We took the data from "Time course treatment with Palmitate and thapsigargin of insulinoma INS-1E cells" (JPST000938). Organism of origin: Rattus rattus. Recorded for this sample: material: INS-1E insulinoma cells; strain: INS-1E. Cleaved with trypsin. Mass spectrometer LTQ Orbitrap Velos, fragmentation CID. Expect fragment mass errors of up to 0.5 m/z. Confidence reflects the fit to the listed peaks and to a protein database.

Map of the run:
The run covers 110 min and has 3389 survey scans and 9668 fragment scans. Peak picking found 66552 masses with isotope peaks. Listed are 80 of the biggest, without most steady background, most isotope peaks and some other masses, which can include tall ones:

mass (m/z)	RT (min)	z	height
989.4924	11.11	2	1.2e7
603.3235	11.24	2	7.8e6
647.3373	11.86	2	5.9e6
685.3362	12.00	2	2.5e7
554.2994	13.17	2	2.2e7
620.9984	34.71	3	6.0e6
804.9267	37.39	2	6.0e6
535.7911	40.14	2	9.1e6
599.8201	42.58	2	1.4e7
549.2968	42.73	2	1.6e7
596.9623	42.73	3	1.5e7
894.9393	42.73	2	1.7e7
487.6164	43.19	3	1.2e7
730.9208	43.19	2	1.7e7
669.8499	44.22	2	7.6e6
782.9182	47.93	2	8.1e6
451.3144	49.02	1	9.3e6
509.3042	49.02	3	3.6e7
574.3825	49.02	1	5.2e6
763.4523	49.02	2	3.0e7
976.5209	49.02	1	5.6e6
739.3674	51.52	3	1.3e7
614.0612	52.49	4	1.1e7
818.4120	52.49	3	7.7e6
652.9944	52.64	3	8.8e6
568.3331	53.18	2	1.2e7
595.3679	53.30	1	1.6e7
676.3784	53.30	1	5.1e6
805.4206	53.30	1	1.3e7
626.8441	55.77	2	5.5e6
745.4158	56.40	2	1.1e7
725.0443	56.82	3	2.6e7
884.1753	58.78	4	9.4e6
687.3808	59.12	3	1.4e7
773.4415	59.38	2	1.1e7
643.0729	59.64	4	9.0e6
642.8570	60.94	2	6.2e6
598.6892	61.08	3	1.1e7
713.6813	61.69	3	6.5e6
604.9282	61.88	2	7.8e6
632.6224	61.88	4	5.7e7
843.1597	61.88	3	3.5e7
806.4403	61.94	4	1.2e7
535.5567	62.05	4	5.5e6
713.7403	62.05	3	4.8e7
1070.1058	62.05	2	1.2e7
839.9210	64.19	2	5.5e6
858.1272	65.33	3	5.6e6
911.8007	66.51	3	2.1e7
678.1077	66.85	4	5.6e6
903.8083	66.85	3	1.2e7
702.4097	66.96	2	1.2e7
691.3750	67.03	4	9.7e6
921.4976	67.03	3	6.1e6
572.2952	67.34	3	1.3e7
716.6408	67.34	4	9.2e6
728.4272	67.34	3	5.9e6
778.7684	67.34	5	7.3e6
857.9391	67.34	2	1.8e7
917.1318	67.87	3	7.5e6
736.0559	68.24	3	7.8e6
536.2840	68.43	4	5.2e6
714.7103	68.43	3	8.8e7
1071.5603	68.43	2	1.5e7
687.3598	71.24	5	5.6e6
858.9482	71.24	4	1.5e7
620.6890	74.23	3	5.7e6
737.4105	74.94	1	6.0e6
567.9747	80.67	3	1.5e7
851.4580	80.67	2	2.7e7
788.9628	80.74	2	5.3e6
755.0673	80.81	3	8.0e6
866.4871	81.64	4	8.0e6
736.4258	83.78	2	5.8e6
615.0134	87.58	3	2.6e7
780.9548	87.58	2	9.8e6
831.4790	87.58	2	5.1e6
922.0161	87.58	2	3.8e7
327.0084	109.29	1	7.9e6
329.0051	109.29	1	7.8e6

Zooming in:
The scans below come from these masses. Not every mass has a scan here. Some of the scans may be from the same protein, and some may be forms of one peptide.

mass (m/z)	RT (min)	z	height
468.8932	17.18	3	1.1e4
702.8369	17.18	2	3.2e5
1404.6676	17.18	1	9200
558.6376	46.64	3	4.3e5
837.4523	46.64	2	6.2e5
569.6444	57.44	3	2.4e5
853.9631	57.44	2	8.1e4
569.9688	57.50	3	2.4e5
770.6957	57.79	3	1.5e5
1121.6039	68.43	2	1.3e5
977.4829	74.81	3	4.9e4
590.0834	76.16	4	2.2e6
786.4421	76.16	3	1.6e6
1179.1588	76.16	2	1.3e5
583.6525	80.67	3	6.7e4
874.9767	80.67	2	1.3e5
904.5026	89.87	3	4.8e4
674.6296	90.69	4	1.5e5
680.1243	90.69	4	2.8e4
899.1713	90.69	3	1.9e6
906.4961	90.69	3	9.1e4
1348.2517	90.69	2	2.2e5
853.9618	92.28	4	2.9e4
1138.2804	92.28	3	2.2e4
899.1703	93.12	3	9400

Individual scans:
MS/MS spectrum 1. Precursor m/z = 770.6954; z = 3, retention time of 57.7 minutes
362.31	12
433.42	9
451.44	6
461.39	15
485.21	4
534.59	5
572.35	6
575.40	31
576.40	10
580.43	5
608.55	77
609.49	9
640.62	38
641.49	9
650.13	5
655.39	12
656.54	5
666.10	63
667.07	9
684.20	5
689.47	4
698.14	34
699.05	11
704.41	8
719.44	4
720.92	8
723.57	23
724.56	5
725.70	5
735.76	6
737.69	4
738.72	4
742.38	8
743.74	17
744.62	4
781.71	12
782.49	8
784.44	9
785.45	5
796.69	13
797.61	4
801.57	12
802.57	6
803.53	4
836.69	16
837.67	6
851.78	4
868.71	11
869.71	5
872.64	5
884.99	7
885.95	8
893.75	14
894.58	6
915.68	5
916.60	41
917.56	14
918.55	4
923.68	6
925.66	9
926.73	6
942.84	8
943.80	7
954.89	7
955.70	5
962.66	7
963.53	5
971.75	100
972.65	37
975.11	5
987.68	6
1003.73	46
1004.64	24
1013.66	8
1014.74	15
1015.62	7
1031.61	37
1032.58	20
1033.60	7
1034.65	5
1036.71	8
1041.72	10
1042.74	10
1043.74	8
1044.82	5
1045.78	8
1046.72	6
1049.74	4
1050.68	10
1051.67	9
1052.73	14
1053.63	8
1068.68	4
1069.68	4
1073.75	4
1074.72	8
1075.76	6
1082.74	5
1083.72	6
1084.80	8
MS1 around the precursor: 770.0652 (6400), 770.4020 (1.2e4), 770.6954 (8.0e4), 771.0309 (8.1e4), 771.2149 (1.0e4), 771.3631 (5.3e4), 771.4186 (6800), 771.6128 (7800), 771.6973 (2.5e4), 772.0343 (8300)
Peptide call: (itraq8)-GVNPEDDFQREM(ox)SFYR (high)
Source protein: EBNA1 binding protein 2 (Ebna1bp2, M0RDZ0, Rattus norvegicus)
Marked peaks: 572.35 (y4), 719.44 (y5), 640.62 (y9 2+), 698.14 (y10 2+), 868.71 (y13 2+), 925.66 (y14 2+), 975.11 (y15 2+), 362.31 (b1), 461.39 (b2), 575.40 (b3), 801.57 (b5), 916.60 (b6), 1031.61 (b7), 796.69 (b11 2+), 433.42 (a2), 576.40 (b3 13C), 802.57 (b5 13C), 917.56 (b6 13C), 1032.58 (b7 13C)

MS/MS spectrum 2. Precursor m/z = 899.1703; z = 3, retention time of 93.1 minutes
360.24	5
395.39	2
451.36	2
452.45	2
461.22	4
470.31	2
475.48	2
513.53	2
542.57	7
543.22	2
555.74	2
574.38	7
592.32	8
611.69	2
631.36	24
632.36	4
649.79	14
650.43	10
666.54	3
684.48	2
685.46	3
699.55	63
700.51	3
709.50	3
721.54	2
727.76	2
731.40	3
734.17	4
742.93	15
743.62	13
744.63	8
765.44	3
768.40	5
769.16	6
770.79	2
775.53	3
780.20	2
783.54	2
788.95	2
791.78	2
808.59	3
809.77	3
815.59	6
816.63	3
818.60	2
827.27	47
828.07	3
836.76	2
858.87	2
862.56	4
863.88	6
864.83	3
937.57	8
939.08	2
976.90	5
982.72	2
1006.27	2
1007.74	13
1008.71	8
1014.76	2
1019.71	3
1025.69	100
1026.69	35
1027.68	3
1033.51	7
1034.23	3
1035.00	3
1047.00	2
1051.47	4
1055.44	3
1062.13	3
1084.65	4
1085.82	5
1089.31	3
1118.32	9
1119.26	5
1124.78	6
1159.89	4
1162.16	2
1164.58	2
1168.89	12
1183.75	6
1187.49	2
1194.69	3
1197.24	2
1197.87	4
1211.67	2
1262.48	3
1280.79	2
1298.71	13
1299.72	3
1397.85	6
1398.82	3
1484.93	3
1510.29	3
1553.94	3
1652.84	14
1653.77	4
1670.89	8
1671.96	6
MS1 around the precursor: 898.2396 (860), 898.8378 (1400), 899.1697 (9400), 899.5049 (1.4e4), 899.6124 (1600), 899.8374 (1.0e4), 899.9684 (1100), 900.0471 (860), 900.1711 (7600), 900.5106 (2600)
Peptide call: (itraq8)-GIAYVEFVDVSSVPLAIGLTGQR (high)
Source protein: RNA-binding protein 39 (Rbm39, Q5BJP4, Rattus norvegicus)
Marked peaks: 360.24 (y3), 461.22 (y4), 574.38 (y5), 631.36 (y6), 815.59 (y8), 1025.69 (y10), 1124.78 (y11), 1211.67 (y12), 649.79 (y13 2+), 699.55 (y14 2+), 475.48 (b2), 709.50 (b4), 808.59 (b5), 937.57 (b6), 1084.65 (b7), 1183.75 (b8), 1484.93 (b11), 742.93 (b11 2+), 1670.89 (b13), 1118.32 (b19 2+), 1168.89 (b20 2+), 1197.24 (b21 2+), 1007.74 (y10-H2O), 1652.84 (b13-H2O), 827.27 (b13-H2O 2+), 1298.71 (b9 or y13), 632.36 (y6 13C), 816.63 (y8 13C), 1008.71 (y10-H2O 13C), 1026.69 (y10 13C), 1653.77 (b13-H2O 13C), 1671.96 (b13 13C)

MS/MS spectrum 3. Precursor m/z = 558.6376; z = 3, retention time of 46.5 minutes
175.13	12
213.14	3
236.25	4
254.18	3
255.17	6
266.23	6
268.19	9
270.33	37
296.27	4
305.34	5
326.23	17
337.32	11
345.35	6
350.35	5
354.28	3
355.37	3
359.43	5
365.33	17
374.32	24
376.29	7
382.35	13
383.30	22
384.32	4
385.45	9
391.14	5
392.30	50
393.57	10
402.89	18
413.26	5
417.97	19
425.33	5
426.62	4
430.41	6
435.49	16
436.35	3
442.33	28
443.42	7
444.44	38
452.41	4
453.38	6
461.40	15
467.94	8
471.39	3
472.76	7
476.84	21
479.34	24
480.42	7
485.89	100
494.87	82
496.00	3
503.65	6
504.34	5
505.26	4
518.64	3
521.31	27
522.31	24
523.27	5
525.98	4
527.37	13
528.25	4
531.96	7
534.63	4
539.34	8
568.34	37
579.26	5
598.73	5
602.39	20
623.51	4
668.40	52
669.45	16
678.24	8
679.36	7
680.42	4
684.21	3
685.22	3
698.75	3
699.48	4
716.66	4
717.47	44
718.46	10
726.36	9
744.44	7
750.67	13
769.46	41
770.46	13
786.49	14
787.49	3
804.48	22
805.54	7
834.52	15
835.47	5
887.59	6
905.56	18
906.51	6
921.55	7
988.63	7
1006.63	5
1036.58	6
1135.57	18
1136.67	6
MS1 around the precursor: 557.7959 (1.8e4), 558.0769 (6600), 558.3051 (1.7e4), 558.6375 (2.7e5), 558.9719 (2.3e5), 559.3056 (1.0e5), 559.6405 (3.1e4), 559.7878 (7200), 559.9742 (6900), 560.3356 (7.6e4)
Peptide call: (itraq8)-SPLDSTTEPPAVR (high)
Source protein: SEC24 homolog C, COPII coat complex component (Sec24c, A0A0G2K626, Rattus norvegicus)
Marked peaks: 175.13 (y1), 345.35 (y3), 442.33 (y4), 539.34 (y5), 270.33 (y5 2+), 668.40 (y6), 769.46 (y7), 385.45 (y7 2+), 479.34 (y9 2+), 392.30 (b1), 602.39 (b3), 717.47 (b4), 804.48 (b5), 402.89 (b5 2+), 905.56 (b6), 1006.63 (b7), 1135.57 (b8), 568.34 (b8 2+), 750.67 (b12 2+), 425.33 (y4-NH3), 521.31 (y5-H2O), 699.48 (b4-H2O), 786.49 (b5-H2O), 444.44 (b6-H2O 2+), 494.87 (b7-H2O 2+), 461.40 (a2), 443.42 (y4 13C), 669.45 (y6 13C), 718.46 (b4 13C), 770.46 (y7 13C), 787.49 (b5-H2O 13C), 805.54 (b5 13C), 906.51 (b6 13C), 1136.67 (b8 13C)

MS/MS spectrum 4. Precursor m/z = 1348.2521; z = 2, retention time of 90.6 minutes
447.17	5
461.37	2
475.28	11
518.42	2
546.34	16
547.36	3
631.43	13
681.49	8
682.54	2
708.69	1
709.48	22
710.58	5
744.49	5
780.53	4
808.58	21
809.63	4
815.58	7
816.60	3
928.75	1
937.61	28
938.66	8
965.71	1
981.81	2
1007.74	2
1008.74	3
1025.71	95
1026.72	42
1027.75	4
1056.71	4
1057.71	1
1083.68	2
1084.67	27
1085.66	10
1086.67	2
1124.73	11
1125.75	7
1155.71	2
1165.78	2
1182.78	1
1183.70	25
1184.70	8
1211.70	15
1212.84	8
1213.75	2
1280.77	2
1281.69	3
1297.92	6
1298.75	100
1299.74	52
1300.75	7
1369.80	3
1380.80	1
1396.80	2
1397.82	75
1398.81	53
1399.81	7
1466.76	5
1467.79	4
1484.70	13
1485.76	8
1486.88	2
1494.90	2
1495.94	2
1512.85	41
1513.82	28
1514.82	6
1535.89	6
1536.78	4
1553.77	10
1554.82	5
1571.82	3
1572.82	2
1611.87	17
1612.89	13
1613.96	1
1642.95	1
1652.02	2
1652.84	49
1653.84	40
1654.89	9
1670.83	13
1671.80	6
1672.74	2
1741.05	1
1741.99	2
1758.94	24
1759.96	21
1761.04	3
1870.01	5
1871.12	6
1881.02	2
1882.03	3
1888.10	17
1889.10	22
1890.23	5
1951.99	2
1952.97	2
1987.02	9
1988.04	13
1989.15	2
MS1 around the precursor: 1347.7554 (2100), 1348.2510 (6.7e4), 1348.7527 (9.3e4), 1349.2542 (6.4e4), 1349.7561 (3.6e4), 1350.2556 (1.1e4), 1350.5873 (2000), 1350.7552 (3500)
The same neutral mass as scan 2, at another charge, but 3 min earlier. Shared peaks include that scan's b11, b13, y4, y6, y8, y10, y11 and y12.
Peptide call: (itraq8)-GIAYVEFVDVSSVPLAIGLTGQR (high)
Source protein: RNA-binding protein 39 (Rbm39, Q5BJP4, Rattus norvegicus)
Marked peaks: 461.37 (y4), 631.43 (y6), 744.49 (y7), 815.58 (y8), 1025.71 (y10), 1124.73 (y11), 1211.70 (y12), 1512.85 (y15), 1611.87 (y16), 1758.94 (y17), 1888.10 (y18), 1987.02 (y19), 475.28 (b2), 546.34 (b3), 709.48 (b4), 808.58 (b5), 937.61 (b6), 1084.67 (b7), 1183.70 (b8), 1484.70 (b11), 1571.82 (b12), 1670.83 (b13), 1881.02 (b15), 1951.99 (b16), 1007.74 (y10-H2O), 1008.74 (y10-NH3), 1494.90 (y15-H2O), 1741.99 (y17-NH3), 1870.01 (y18-H2O), 1466.76 (b11-H2O), 1553.77 (b12-H2O), 1652.84 (b13-H2O), 518.42 (a3), 681.49 (a4), 780.53 (a5), 1056.71 (a7), 1369.80 (a10), 1298.75 (y13 or b9), 1397.82 (y14 or b10), 547.36 (b3 13C), 710.58 (b4 13C), 809.63 (b5 13C), 816.60 (y8 13C), 938.66 (b6 13C), 1026.72 (y10 13C), 1085.66 (b7 13C), 1125.75 (y11 13C), 1184.70 (b8 13C), 1212.84 (y12 13C), 1467.79 (b11-H2O 13C), 1485.76 (b11 13C), 1513.82 (y15 13C), 1554.82 (b12-H2O 13C), 1572.82 (b12 13C), 1612.89 (y16 13C), 1653.84 (b13-H2O 13C), 1671.80 (b13 13C), 1759.96 (y17 13C), 1889.10 (y18 13C), 1952.97 (b16 13C), 1988.04 (y19 13C)

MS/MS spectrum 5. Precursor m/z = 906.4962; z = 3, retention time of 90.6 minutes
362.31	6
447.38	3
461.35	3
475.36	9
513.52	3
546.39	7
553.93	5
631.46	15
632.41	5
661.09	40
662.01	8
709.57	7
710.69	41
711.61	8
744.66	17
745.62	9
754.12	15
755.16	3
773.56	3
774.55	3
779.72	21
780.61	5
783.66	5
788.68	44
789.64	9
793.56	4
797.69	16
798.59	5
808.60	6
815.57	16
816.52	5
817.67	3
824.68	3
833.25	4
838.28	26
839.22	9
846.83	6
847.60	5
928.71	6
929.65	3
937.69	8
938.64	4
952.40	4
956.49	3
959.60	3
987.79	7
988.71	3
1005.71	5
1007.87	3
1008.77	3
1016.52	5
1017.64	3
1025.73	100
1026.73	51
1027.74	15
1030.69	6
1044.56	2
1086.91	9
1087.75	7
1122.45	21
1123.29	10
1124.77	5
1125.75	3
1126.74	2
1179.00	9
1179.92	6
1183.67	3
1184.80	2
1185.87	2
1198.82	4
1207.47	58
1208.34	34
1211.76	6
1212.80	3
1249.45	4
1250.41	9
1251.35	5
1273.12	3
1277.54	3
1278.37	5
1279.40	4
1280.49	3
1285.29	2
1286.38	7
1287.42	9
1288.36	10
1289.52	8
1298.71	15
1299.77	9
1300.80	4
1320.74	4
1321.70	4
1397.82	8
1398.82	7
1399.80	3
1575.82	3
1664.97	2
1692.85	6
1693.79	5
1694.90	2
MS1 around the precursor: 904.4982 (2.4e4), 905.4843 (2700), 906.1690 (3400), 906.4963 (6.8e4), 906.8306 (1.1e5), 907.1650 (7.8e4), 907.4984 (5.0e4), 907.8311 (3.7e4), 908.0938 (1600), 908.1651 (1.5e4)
Peptide call: no confident match

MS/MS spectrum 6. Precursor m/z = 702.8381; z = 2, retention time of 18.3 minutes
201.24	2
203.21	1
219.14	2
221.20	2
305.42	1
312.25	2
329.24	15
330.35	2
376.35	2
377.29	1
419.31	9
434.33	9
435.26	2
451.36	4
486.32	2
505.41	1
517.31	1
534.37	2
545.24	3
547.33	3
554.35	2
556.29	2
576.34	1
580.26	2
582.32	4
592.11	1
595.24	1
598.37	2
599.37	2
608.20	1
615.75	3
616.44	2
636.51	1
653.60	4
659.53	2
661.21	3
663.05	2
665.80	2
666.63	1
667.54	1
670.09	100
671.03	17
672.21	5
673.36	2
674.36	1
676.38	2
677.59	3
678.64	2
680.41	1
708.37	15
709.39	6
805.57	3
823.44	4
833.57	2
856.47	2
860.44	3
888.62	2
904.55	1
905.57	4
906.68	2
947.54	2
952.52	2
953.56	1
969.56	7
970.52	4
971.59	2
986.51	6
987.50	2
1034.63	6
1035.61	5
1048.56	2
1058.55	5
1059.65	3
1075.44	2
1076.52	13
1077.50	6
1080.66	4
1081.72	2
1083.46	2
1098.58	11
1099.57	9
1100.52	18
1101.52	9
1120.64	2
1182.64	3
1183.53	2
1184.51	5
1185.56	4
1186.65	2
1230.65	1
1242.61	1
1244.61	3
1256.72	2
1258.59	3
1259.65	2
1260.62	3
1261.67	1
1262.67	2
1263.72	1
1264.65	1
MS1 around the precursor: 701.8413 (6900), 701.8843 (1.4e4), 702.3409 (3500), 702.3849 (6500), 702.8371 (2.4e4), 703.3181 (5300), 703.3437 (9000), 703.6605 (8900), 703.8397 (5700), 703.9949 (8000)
Peptide call: (itraq8)-NYDYSEPGR (high)
Source protein: Ubiquitin carboxyl-terminal hydrolase 15 (Usp15, Q9R085, Rattus norvegicus)
Marked peaks: 329.24 (y3), 545.24 (y5), 708.37 (y6), 823.44 (y7), 986.51 (y8), 419.31 (b1), 582.32 (b2), 860.44 (b4), 1076.52 (b6), 312.25 (y3-NH3), 1058.55 (b6-H2O), 554.35 (a2), 709.39 (y6 13C), 987.50 (y8 13C), 1059.65 (b6-H2O 13C), 1077.50 (b6 13C)

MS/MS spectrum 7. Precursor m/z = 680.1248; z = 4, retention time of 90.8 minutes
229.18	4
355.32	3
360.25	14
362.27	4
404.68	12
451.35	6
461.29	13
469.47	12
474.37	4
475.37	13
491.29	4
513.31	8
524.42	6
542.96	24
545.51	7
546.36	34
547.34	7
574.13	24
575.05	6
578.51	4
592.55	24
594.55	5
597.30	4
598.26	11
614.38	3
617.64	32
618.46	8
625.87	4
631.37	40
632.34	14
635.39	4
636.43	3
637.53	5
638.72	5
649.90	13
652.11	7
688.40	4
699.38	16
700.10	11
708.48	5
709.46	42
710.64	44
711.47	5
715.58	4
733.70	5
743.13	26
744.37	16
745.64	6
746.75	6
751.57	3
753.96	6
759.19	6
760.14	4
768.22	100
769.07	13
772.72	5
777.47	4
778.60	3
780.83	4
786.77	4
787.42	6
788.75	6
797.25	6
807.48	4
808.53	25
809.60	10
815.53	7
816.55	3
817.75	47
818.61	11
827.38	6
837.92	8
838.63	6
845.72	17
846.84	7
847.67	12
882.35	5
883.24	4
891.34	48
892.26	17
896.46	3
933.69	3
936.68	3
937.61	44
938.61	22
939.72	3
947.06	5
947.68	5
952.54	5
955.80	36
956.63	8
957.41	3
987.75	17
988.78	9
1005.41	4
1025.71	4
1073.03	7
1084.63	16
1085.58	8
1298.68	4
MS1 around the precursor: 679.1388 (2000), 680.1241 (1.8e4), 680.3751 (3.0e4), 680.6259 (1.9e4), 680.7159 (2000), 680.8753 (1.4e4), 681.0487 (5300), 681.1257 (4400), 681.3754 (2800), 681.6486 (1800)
Relative to scan 4, this peptide measures about 21.98 Da heavier. Shared peaks include scan 4's b4, b5, b6, b7, y4, y6, y8 and y10.
Peptide call: (itraq8)-GIAYVEFVDVSSVPLAIGLTGQR + a sodium ion in place of a proton (+21.982 Da) (site open) (fairly high)
Source protein: RNA-binding protein 39 (Rbm39, Q5BJP4, Rattus norvegicus)
Marked peaks: 360.25 (y3), 461.29 (y4), 631.37 (y6), 815.53 (y8), 1025.71 (y10), 513.31 (y10 2+), 1298.68 (y13), 649.90 (y13 2+), 699.38 (y14 2+), 768.22 (y15 2+), 817.75 (y16 2+), 891.34 (y17 2+), 955.80 (y18 2+), 362.27 (b1), 475.37 (b2), 546.36 (b3), 709.46 (b4), 808.53 (b5), 937.61 (b6), 469.47 (b6 2+), 1084.63 (b7), 542.96 (b7 2+), 592.55 (b8 2+), 710.64 (b10 2+), 753.96 (b11 2+), 987.75 (b16 2+), 614.38 (y6-NH3), 547.34 (b3 13C), 632.34 (y6 13C), 809.60 (b5 13C), 816.55 (y8 13C), 938.61 (b6 13C), 1085.58 (b7 13C)

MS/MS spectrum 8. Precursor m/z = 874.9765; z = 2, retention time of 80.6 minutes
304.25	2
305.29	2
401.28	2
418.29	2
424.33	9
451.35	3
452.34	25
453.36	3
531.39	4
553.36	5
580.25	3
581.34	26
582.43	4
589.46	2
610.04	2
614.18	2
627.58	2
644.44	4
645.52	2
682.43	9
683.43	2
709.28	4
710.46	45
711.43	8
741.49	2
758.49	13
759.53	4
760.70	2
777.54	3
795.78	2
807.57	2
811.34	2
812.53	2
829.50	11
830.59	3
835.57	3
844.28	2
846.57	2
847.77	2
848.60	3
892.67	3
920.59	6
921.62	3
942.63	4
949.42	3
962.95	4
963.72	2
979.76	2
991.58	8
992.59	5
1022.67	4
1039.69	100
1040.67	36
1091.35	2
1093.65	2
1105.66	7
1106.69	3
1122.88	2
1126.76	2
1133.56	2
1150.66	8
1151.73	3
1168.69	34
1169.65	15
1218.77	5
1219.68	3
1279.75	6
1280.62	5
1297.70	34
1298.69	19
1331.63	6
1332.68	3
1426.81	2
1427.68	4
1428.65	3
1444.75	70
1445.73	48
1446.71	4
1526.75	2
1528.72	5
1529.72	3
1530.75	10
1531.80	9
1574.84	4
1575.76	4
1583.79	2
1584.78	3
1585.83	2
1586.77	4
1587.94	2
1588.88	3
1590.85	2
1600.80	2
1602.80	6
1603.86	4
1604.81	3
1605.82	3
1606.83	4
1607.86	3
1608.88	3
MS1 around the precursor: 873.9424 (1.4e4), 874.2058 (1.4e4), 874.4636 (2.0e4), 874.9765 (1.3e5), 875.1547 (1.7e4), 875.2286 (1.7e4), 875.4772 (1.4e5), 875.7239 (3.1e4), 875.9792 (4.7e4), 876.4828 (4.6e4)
Peptide call: (itraq8)-FEEPLANLLNER (high)
Source protein: GON-4-like protein (Gon4l, Q535K8, Rattus norvegicus)
Marked peaks: 304.25 (y2), 418.29 (y3), 531.39 (y4), 644.44 (y5), 758.49 (y6), 829.50 (y7), 942.63 (y8), 1039.69 (y9), 1168.69 (y10), 1297.70 (y11), 452.34 (b1), 581.34 (b2), 710.46 (b3), 807.57 (b4), 920.59 (b5), 991.58 (b6), 1105.66 (b7), 1218.77 (b8), 1574.84 (b11), 401.28 (y3-NH3), 741.49 (y6-NH3), 1022.67 (y9-NH3), 1150.66 (y10-H2O), 1279.75 (y11-H2O), 424.33 (a1), 553.36 (a2), 682.43 (a3), 453.36 (b1 13C), 582.43 (b2 13C), 645.52 (y5 13C), 711.43 (b3 13C), 759.53 (y6 13C), 830.59 (y7 13C), 921.62 (b5 13C), 992.59 (b6 13C), 1040.67 (y9 13C), 1106.69 (b7 13C), 1169.65 (y10 13C), 1219.68 (b8 13C), 1298.69 (y11 13C), 1575.76 (b11 13C)

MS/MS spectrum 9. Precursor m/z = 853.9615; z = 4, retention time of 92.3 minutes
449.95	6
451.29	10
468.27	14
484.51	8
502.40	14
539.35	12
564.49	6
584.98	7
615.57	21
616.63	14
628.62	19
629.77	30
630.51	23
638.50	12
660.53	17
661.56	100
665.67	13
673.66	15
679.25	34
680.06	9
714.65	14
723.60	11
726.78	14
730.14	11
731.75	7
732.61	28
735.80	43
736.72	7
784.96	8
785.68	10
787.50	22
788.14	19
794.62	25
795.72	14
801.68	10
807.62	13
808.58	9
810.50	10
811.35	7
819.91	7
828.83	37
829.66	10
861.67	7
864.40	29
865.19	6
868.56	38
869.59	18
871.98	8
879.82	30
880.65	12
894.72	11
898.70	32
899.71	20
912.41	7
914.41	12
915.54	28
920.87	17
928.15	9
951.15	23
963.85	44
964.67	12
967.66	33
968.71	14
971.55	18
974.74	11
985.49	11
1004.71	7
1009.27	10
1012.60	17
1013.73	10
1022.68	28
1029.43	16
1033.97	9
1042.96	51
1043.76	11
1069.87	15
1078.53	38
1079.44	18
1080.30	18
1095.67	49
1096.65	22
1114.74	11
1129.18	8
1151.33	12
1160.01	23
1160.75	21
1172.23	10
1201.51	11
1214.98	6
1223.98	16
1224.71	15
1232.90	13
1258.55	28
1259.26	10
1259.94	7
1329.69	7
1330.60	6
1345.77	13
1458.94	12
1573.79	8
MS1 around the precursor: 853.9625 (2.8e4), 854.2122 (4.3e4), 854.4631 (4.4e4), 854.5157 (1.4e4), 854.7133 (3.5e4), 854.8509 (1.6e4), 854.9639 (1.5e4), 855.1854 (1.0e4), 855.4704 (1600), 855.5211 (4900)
Peptide call: (itraq8)-YAVDDVQYADEIASVLTSRNPSVLLTLR (high)
Source protein: Xaa-Pro dipeptidase (Pepd, Q5I0D7, Rattus norvegicus)
Marked peaks: 502.40 (y4), 615.57 (y5), 714.65 (y6), 801.68 (y7), 898.70 (y8), 449.95 (y8 2+), 1012.60 (y9), 584.98 (y10 2+), 628.62 (y11 2+), 679.25 (y12 2+), 735.80 (y13 2+), 784.96 (y14 2+), 828.83 (y15 2+), 864.40 (y16 2+), 920.87 (y17 2+), 985.49 (y18 2+), 1042.96 (y19 2+), 1078.53 (y20 2+), 1160.01 (y21 2+), 1223.98 (y22 2+), 539.35 (b2), 638.50 (b3), 868.56 (b5), 967.66 (b6), 1095.67 (b7), 1329.69 (b9), 1573.79 (b11), 1201.51 (b19 2+), 1214.98 (y22-H2O 2+), 963.85 (b15-H2O 2+), 869.59 (b5 13C), 899.71 (y8 13C), 968.71 (b6 13C), 1013.73 (y9 13C), 1096.65 (b7 13C), 1330.60 (b9 13C)

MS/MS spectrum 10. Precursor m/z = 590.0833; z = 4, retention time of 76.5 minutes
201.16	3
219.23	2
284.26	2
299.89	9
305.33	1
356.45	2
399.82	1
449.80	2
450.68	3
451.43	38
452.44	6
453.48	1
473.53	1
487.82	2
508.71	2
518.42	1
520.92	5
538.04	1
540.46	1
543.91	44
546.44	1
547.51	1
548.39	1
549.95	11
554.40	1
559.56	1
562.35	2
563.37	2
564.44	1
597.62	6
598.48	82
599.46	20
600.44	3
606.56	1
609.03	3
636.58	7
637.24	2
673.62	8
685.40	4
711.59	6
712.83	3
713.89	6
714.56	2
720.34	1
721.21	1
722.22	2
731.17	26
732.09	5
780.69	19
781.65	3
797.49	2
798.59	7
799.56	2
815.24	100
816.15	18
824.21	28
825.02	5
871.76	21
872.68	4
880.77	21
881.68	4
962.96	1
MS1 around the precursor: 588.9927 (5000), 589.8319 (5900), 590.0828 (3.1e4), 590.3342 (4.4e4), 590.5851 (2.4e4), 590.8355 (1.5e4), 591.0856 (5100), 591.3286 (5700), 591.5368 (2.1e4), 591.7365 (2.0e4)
Peptide call: (itraq8)-IERELAEAEDVSIFK(itraq8) (high)
Source protein: ATP synthase F(0) complex subunit e, mitochondrial (Atp5me, P29419, Rattus norvegicus)
Marked peaks: 451.43 (y1), 598.48 (y2), 299.89 (y2 2+), 711.59 (y3), 356.45 (y3 2+), 798.59 (y4), 609.03 (b8 2+), 673.62 (b9 2+), 731.17 (b10 2+), 780.69 (b11 2+), 824.21 (b12 2+), 880.77 (b13 2+), 815.24 (b12-H2O 2+), 871.76 (b13-H2O 2+), 452.44 (y1 13C), 599.46 (y2 13C), 799.56 (y4 13C)

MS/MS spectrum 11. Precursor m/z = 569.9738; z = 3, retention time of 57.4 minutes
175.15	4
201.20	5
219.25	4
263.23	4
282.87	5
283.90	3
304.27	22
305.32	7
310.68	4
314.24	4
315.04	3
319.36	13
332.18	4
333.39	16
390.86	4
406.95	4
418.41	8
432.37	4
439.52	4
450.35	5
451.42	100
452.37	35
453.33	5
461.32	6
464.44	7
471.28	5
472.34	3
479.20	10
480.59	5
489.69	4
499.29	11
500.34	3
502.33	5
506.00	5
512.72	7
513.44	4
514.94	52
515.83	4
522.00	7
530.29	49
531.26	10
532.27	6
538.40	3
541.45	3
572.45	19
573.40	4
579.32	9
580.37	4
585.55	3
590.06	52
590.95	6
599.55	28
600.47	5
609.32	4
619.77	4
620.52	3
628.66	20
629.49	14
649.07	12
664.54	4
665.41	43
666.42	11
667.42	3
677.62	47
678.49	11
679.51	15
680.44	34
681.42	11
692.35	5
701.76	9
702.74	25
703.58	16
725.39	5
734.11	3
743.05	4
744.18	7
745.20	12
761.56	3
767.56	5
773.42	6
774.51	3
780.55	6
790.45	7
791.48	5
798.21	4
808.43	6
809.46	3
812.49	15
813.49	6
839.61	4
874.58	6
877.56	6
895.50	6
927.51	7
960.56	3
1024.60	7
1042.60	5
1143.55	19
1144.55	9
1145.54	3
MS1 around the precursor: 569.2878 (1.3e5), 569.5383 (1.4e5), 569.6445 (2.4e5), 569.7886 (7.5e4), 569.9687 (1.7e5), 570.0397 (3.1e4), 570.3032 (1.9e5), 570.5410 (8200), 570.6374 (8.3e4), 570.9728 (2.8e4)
Peptide call: (itraq8)-M(ox)N(deam)VFDTDLK(itraq8) (medium); else (itraq8)-M(ox)NVFDTDLK(itraq8) selected as M+1 (very low)
The extra dalton could be deamidation or an isotope peak.
Source protein: Sarcoplasmic/endoplasmic reticulum calcium ATPase 3 (Atp2a3, P18596, Rattus norvegicus)
Marked peaks (first sequence): 451.42 (y1), 679.51 (y3), 780.55 (y4), 390.86 (y4 2+), 895.50 (y5), 1042.60 (y6), 522.00 (y6 2+)

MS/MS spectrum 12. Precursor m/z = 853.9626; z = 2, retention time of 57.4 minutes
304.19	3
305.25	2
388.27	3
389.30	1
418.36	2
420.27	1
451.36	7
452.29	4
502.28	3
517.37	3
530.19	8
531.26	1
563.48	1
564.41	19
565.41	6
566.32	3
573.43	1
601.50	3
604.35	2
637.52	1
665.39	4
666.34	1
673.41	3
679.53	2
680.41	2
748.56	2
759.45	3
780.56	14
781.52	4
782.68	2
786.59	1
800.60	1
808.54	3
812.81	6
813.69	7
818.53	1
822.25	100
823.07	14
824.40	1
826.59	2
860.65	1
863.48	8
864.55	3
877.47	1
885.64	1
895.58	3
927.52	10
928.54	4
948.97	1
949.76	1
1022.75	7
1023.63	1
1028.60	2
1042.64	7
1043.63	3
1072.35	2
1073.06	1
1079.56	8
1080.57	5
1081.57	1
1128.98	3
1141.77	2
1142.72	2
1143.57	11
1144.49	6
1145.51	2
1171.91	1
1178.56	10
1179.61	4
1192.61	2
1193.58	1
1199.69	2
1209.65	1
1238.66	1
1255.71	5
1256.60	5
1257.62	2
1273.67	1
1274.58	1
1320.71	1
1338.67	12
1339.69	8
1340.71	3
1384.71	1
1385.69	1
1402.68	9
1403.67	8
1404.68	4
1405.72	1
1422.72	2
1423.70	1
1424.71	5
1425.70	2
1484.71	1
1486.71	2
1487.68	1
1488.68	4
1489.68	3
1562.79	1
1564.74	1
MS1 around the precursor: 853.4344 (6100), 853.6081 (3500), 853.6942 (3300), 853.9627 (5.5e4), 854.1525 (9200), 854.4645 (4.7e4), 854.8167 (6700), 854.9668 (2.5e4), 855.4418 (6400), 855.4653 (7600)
Peptide call: (itraq8)-M(ox)NVFDTDLK(itraq8) (high)
Source protein: Sarcoplasmic/endoplasmic reticulum calcium ATPase 3 (Atp2a3, P18596, Rattus norvegicus)
Marked peaks: 451.36 (y1), 564.41 (y2), 679.53 (y3), 780.56 (y4), 895.58 (y5), 1042.64 (y6), 1141.77 (y7), 1255.71 (y8), 452.29 (b1), 566.32 (b2), 665.39 (b3), 927.52 (b5), 1143.57 (b7), 1256.60 (b8), 565.41 (y2 13C), 666.34 (b3 13C), 781.52 (y4 13C), 928.54 (b5 13C), 1043.63 (y6 13C), 1142.72 (y7 13C), 1144.49 (b7 13C), 1257.62 (b8 13C)

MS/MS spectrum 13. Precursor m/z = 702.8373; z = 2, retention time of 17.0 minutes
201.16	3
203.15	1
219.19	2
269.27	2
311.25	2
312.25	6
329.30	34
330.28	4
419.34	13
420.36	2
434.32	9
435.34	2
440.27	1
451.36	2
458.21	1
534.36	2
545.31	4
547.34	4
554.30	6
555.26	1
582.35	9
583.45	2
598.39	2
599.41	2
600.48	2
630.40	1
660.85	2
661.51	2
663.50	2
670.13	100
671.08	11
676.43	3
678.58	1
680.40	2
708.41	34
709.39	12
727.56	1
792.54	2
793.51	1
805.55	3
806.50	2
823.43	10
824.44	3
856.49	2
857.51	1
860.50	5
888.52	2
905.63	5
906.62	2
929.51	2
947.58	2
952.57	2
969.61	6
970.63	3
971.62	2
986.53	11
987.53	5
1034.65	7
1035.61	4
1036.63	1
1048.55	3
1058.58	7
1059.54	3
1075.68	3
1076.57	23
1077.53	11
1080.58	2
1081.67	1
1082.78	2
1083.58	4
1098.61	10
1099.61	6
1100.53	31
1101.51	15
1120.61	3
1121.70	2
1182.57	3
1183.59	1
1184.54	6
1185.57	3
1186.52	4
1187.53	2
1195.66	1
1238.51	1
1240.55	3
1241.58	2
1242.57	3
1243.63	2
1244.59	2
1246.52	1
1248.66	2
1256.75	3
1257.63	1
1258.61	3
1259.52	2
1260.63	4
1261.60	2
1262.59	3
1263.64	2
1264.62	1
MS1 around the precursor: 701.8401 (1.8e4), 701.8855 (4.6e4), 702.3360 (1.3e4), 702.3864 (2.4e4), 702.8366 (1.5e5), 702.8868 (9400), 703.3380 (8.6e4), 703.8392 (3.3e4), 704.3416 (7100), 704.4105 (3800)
The same precursor as scan 6. The peaks in common include that scan's b2, b4, b6, y3, y5, y6, y7 and y8.
Peptide call: (itraq8)-NYDYSEPGR (high)
Source protein: Ubiquitin carboxyl-terminal hydrolase 15 (Usp15, Q9R085, Rattus norvegicus)
Marked peaks: 329.30 (y3), 545.31 (y5), 708.41 (y6), 823.43 (y7), 986.53 (y8), 419.34 (b1), 582.35 (b2), 860.50 (b4), 947.58 (b5), 1076.57 (b6), 312.25 (y3-NH3), 680.40 (b3-NH3), 1058.58 (b6-H2O), 1048.55 (a6), 420.36 (b1 13C), 583.45 (b2 13C), 709.39 (y6 13C), 824.44 (y7 13C), 987.53 (y8 13C), 1077.53 (b6 13C)

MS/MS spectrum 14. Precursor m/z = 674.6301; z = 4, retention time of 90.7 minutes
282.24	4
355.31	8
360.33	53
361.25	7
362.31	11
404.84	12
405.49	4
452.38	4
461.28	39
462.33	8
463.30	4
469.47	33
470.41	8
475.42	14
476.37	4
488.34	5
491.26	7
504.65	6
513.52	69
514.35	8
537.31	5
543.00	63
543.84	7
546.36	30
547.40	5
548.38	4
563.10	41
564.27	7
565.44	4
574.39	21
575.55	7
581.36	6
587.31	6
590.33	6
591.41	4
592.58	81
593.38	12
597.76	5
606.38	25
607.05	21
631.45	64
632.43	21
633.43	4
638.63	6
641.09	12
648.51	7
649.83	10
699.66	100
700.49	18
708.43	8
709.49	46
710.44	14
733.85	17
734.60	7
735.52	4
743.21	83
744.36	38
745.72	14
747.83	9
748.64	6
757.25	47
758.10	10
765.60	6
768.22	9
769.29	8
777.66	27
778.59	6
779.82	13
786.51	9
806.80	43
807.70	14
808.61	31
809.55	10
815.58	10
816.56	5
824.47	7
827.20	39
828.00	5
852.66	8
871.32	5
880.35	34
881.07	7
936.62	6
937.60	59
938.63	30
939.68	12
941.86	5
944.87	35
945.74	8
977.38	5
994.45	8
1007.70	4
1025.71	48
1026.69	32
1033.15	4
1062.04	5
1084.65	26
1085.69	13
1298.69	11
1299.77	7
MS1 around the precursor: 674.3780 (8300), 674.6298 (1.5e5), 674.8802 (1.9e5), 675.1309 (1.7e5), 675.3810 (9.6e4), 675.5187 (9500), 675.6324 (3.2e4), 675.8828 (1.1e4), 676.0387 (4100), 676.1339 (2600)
The same neutral mass as scan 4, in a different charge state and at about the same time. The peaks in common include scan 4's b4, b5, b6, b7, y4, y6, y8 and y10.
Peptide call: (itraq8)-GIAYVEFVDVSSVPLAIGLTGQR (high)
Source protein: RNA-binding protein 39 (Rbm39, Q5BJP4, Rattus norvegicus)
Marked peaks: 360.33 (y3), 461.28 (y4), 574.39 (y5), 631.45 (y6), 815.58 (y8), 1025.71 (y10), 513.52 (y10 2+), 563.10 (y11 2+), 606.38 (y12 2+), 699.66 (y14 2+), 757.25 (y15 2+), 806.80 (y16 2+), 880.35 (y17 2+), 944.87 (y18 2+), 994.45 (y19 2+), 362.31 (b1), 475.42 (b2), 546.36 (b3), 709.49 (b4), 808.61 (b5), 404.84 (b5 2+), 937.60 (b6), 1084.65 (b7), 743.21 (b11 2+), 786.51 (b12 2+), 1033.15 (b17 2+), 1007.70 (y10-H2O), 777.66 (b12-H2O 2+), 827.20 (b13-H2O 2+), 649.83 (y13 2+ or b9 2+), 1298.69 (b9 or y13), 361.25 (y3 13C), 462.33 (y4 13C), 476.37 (b2 13C), 547.40 (b3 13C), 575.55 (y5 13C), 632.43 (y6 13C), 710.44 (b4 13C), 809.55 (b5 13C), 816.56 (y8 13C), 938.63 (b6 13C), 1026.69 (y10 13C), 1085.69 (b7 13C)

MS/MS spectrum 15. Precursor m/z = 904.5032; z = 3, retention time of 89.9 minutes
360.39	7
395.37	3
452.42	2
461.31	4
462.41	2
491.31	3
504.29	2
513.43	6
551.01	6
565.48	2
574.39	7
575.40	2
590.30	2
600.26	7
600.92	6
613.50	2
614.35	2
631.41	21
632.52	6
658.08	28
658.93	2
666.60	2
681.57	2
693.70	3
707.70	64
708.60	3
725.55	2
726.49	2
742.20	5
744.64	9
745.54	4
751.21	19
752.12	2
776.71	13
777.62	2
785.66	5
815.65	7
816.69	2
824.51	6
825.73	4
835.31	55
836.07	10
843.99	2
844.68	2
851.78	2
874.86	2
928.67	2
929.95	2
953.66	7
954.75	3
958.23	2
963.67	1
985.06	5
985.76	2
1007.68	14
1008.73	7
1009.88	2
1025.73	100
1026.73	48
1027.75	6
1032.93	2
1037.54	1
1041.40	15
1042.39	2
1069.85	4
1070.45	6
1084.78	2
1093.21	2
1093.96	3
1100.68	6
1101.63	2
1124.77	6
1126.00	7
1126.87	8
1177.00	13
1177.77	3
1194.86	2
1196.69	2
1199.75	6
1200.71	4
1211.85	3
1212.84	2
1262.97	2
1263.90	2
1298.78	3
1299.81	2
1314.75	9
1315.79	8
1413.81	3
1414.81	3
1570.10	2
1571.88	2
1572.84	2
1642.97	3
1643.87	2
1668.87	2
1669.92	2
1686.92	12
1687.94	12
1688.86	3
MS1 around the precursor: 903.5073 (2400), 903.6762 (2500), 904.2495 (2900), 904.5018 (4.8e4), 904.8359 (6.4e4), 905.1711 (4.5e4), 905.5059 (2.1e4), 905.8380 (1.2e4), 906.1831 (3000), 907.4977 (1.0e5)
Peptide call: unknown

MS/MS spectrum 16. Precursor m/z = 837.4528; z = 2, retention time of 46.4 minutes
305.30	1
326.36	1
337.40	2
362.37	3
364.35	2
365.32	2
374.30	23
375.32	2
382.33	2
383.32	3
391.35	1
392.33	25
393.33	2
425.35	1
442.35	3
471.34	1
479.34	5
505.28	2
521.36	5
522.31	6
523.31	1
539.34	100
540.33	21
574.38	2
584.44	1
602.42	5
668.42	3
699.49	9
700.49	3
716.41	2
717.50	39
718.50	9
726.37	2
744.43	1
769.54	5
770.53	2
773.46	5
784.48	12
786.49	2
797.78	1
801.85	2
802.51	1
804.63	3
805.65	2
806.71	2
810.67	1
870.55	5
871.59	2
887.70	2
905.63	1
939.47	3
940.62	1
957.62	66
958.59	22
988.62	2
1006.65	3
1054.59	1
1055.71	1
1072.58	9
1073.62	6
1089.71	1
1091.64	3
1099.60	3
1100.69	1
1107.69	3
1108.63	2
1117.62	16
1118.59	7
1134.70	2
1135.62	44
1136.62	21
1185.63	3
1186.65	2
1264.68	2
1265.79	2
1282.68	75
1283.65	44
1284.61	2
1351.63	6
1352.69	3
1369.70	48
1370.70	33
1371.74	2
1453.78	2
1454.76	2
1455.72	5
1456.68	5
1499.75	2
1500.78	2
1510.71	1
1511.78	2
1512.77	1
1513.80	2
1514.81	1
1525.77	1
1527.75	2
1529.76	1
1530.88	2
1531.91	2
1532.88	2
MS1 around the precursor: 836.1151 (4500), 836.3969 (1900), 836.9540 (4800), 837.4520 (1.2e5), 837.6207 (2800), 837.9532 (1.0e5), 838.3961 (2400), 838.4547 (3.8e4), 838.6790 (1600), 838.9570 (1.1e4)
The same neutral mass as scan 3, in a different charge state and at about the same time. Shared peaks include scan 3's b5, b7, b8, y4, y5, y6, y7 and y9 2+.
Peptide call: (itraq8)-SPLDSTTEPPAVR (high)
Source protein: SEC24 homolog C, COPII coat complex component (Sec24c, A0A0G2K626, Rattus norvegicus)
Marked peaks: 442.35 (y4), 539.34 (y5), 668.42 (y6), 769.54 (y7), 870.55 (y8), 957.62 (y9), 479.34 (y9 2+), 1072.58 (y10), 1185.63 (y11), 1282.68 (y12), 392.33 (b1), 602.42 (b3), 717.50 (b4), 804.63 (b5), 1006.65 (b7), 1135.62 (b8), 1499.75 (b12), 521.36 (y5-H2O), 522.31 (y5-NH3), 939.47 (y9-H2O), 1264.68 (y12-H2O), 699.49 (b4-H2O), 786.49 (b5-H2O), 988.62 (b7-H2O), 1117.62 (b8-H2O), 364.35 (a1), 1107.69 (a8), 393.33 (b1 13C), 523.31 (y5-NH3 13C), 540.33 (y5 13C), 700.49 (b4-H2O 13C), 718.50 (b4 13C), 770.53 (y7 13C), 805.65 (b5 13C), 871.59 (y8 13C), 958.59 (y9 13C), 1073.62 (y10 13C), 1118.59 (b8-H2O 13C), 1136.62 (b8 13C), 1186.65 (y11 13C), 1283.65 (y12 13C), 1500.78 (b12 13C)

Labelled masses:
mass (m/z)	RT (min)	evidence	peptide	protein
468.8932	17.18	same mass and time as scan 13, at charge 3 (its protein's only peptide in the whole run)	(itraq8)-NYDYSEPGR	Usp15 (rests on one peptide)
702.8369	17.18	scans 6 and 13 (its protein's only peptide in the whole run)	(itraq8)-NYDYSEPGR	Usp15 (rests on one peptide)
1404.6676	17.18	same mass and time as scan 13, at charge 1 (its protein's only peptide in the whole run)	(itraq8)-NYDYSEPGR	Usp15 (rests on one peptide)
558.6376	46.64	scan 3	(itraq8)-SPLDSTTEPPAVR	Sec24c
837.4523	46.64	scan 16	(itraq8)-SPLDSTTEPPAVR	Sec24c
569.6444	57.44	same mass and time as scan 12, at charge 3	(itraq8)-M(ox)NVFDTDLK(itraq8)	Atp2a3
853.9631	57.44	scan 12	(itraq8)-M(ox)NVFDTDLK(itraq8)	Atp2a3
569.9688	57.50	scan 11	(itraq8)-M(ox)N(deam)VFDTDLK(itraq8) (uncertain)	Atp2a3
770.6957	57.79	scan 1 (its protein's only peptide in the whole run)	(itraq8)-GVNPEDDFQREM(ox)SFYR	Ebna1bp2 (rests on one peptide)
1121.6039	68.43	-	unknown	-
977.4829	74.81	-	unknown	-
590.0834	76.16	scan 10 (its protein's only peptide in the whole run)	(itraq8)-IERELAEAEDVSIFK(itraq8)	Atp5me (rests on one peptide)
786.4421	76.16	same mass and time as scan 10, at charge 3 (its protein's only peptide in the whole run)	(itraq8)-IERELAEAEDVSIFK(itraq8)	Atp5me (rests on one peptide)
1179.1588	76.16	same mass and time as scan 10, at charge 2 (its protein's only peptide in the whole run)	(itraq8)-IERELAEAEDVSIFK(itraq8)	Atp5me (rests on one peptide)
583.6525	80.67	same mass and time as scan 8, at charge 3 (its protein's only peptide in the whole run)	(itraq8)-FEEPLANLLNER	Gon4l (rests on one peptide)
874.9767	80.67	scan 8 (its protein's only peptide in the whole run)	(itraq8)-FEEPLANLLNER	Gon4l (rests on one peptide)
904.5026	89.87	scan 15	unknown	-
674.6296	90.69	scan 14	(itraq8)-GIAYVEFVDVSSVPLAIGLTGQR	Rbm39
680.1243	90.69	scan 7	(itraq8)-GIAYVEFVDVSSVPLAIGLTGQR, carrying a sodium ion in place of a proton (+21.982 Da) at an undetermined site	Rbm39
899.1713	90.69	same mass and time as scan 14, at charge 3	(itraq8)-GIAYVEFVDVSSVPLAIGLTGQR	Rbm39
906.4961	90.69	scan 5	unknown	-
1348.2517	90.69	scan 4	(itraq8)-GIAYVEFVDVSSVPLAIGLTGQR	Rbm39
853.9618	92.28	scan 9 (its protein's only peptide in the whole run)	(itraq8)-YAVDDVQYADEIASVLTSRNPSVLLTLR	Pepd (rests on one peptide)
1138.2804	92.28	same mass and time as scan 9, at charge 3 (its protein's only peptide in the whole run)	(itraq8)-YAVDDVQYADEIASVLTSRNPSVLLTLR	Pepd (rests on one peptide)
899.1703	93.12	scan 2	(itraq8)-GIAYVEFVDVSSVPLAIGLTGQR	Rbm39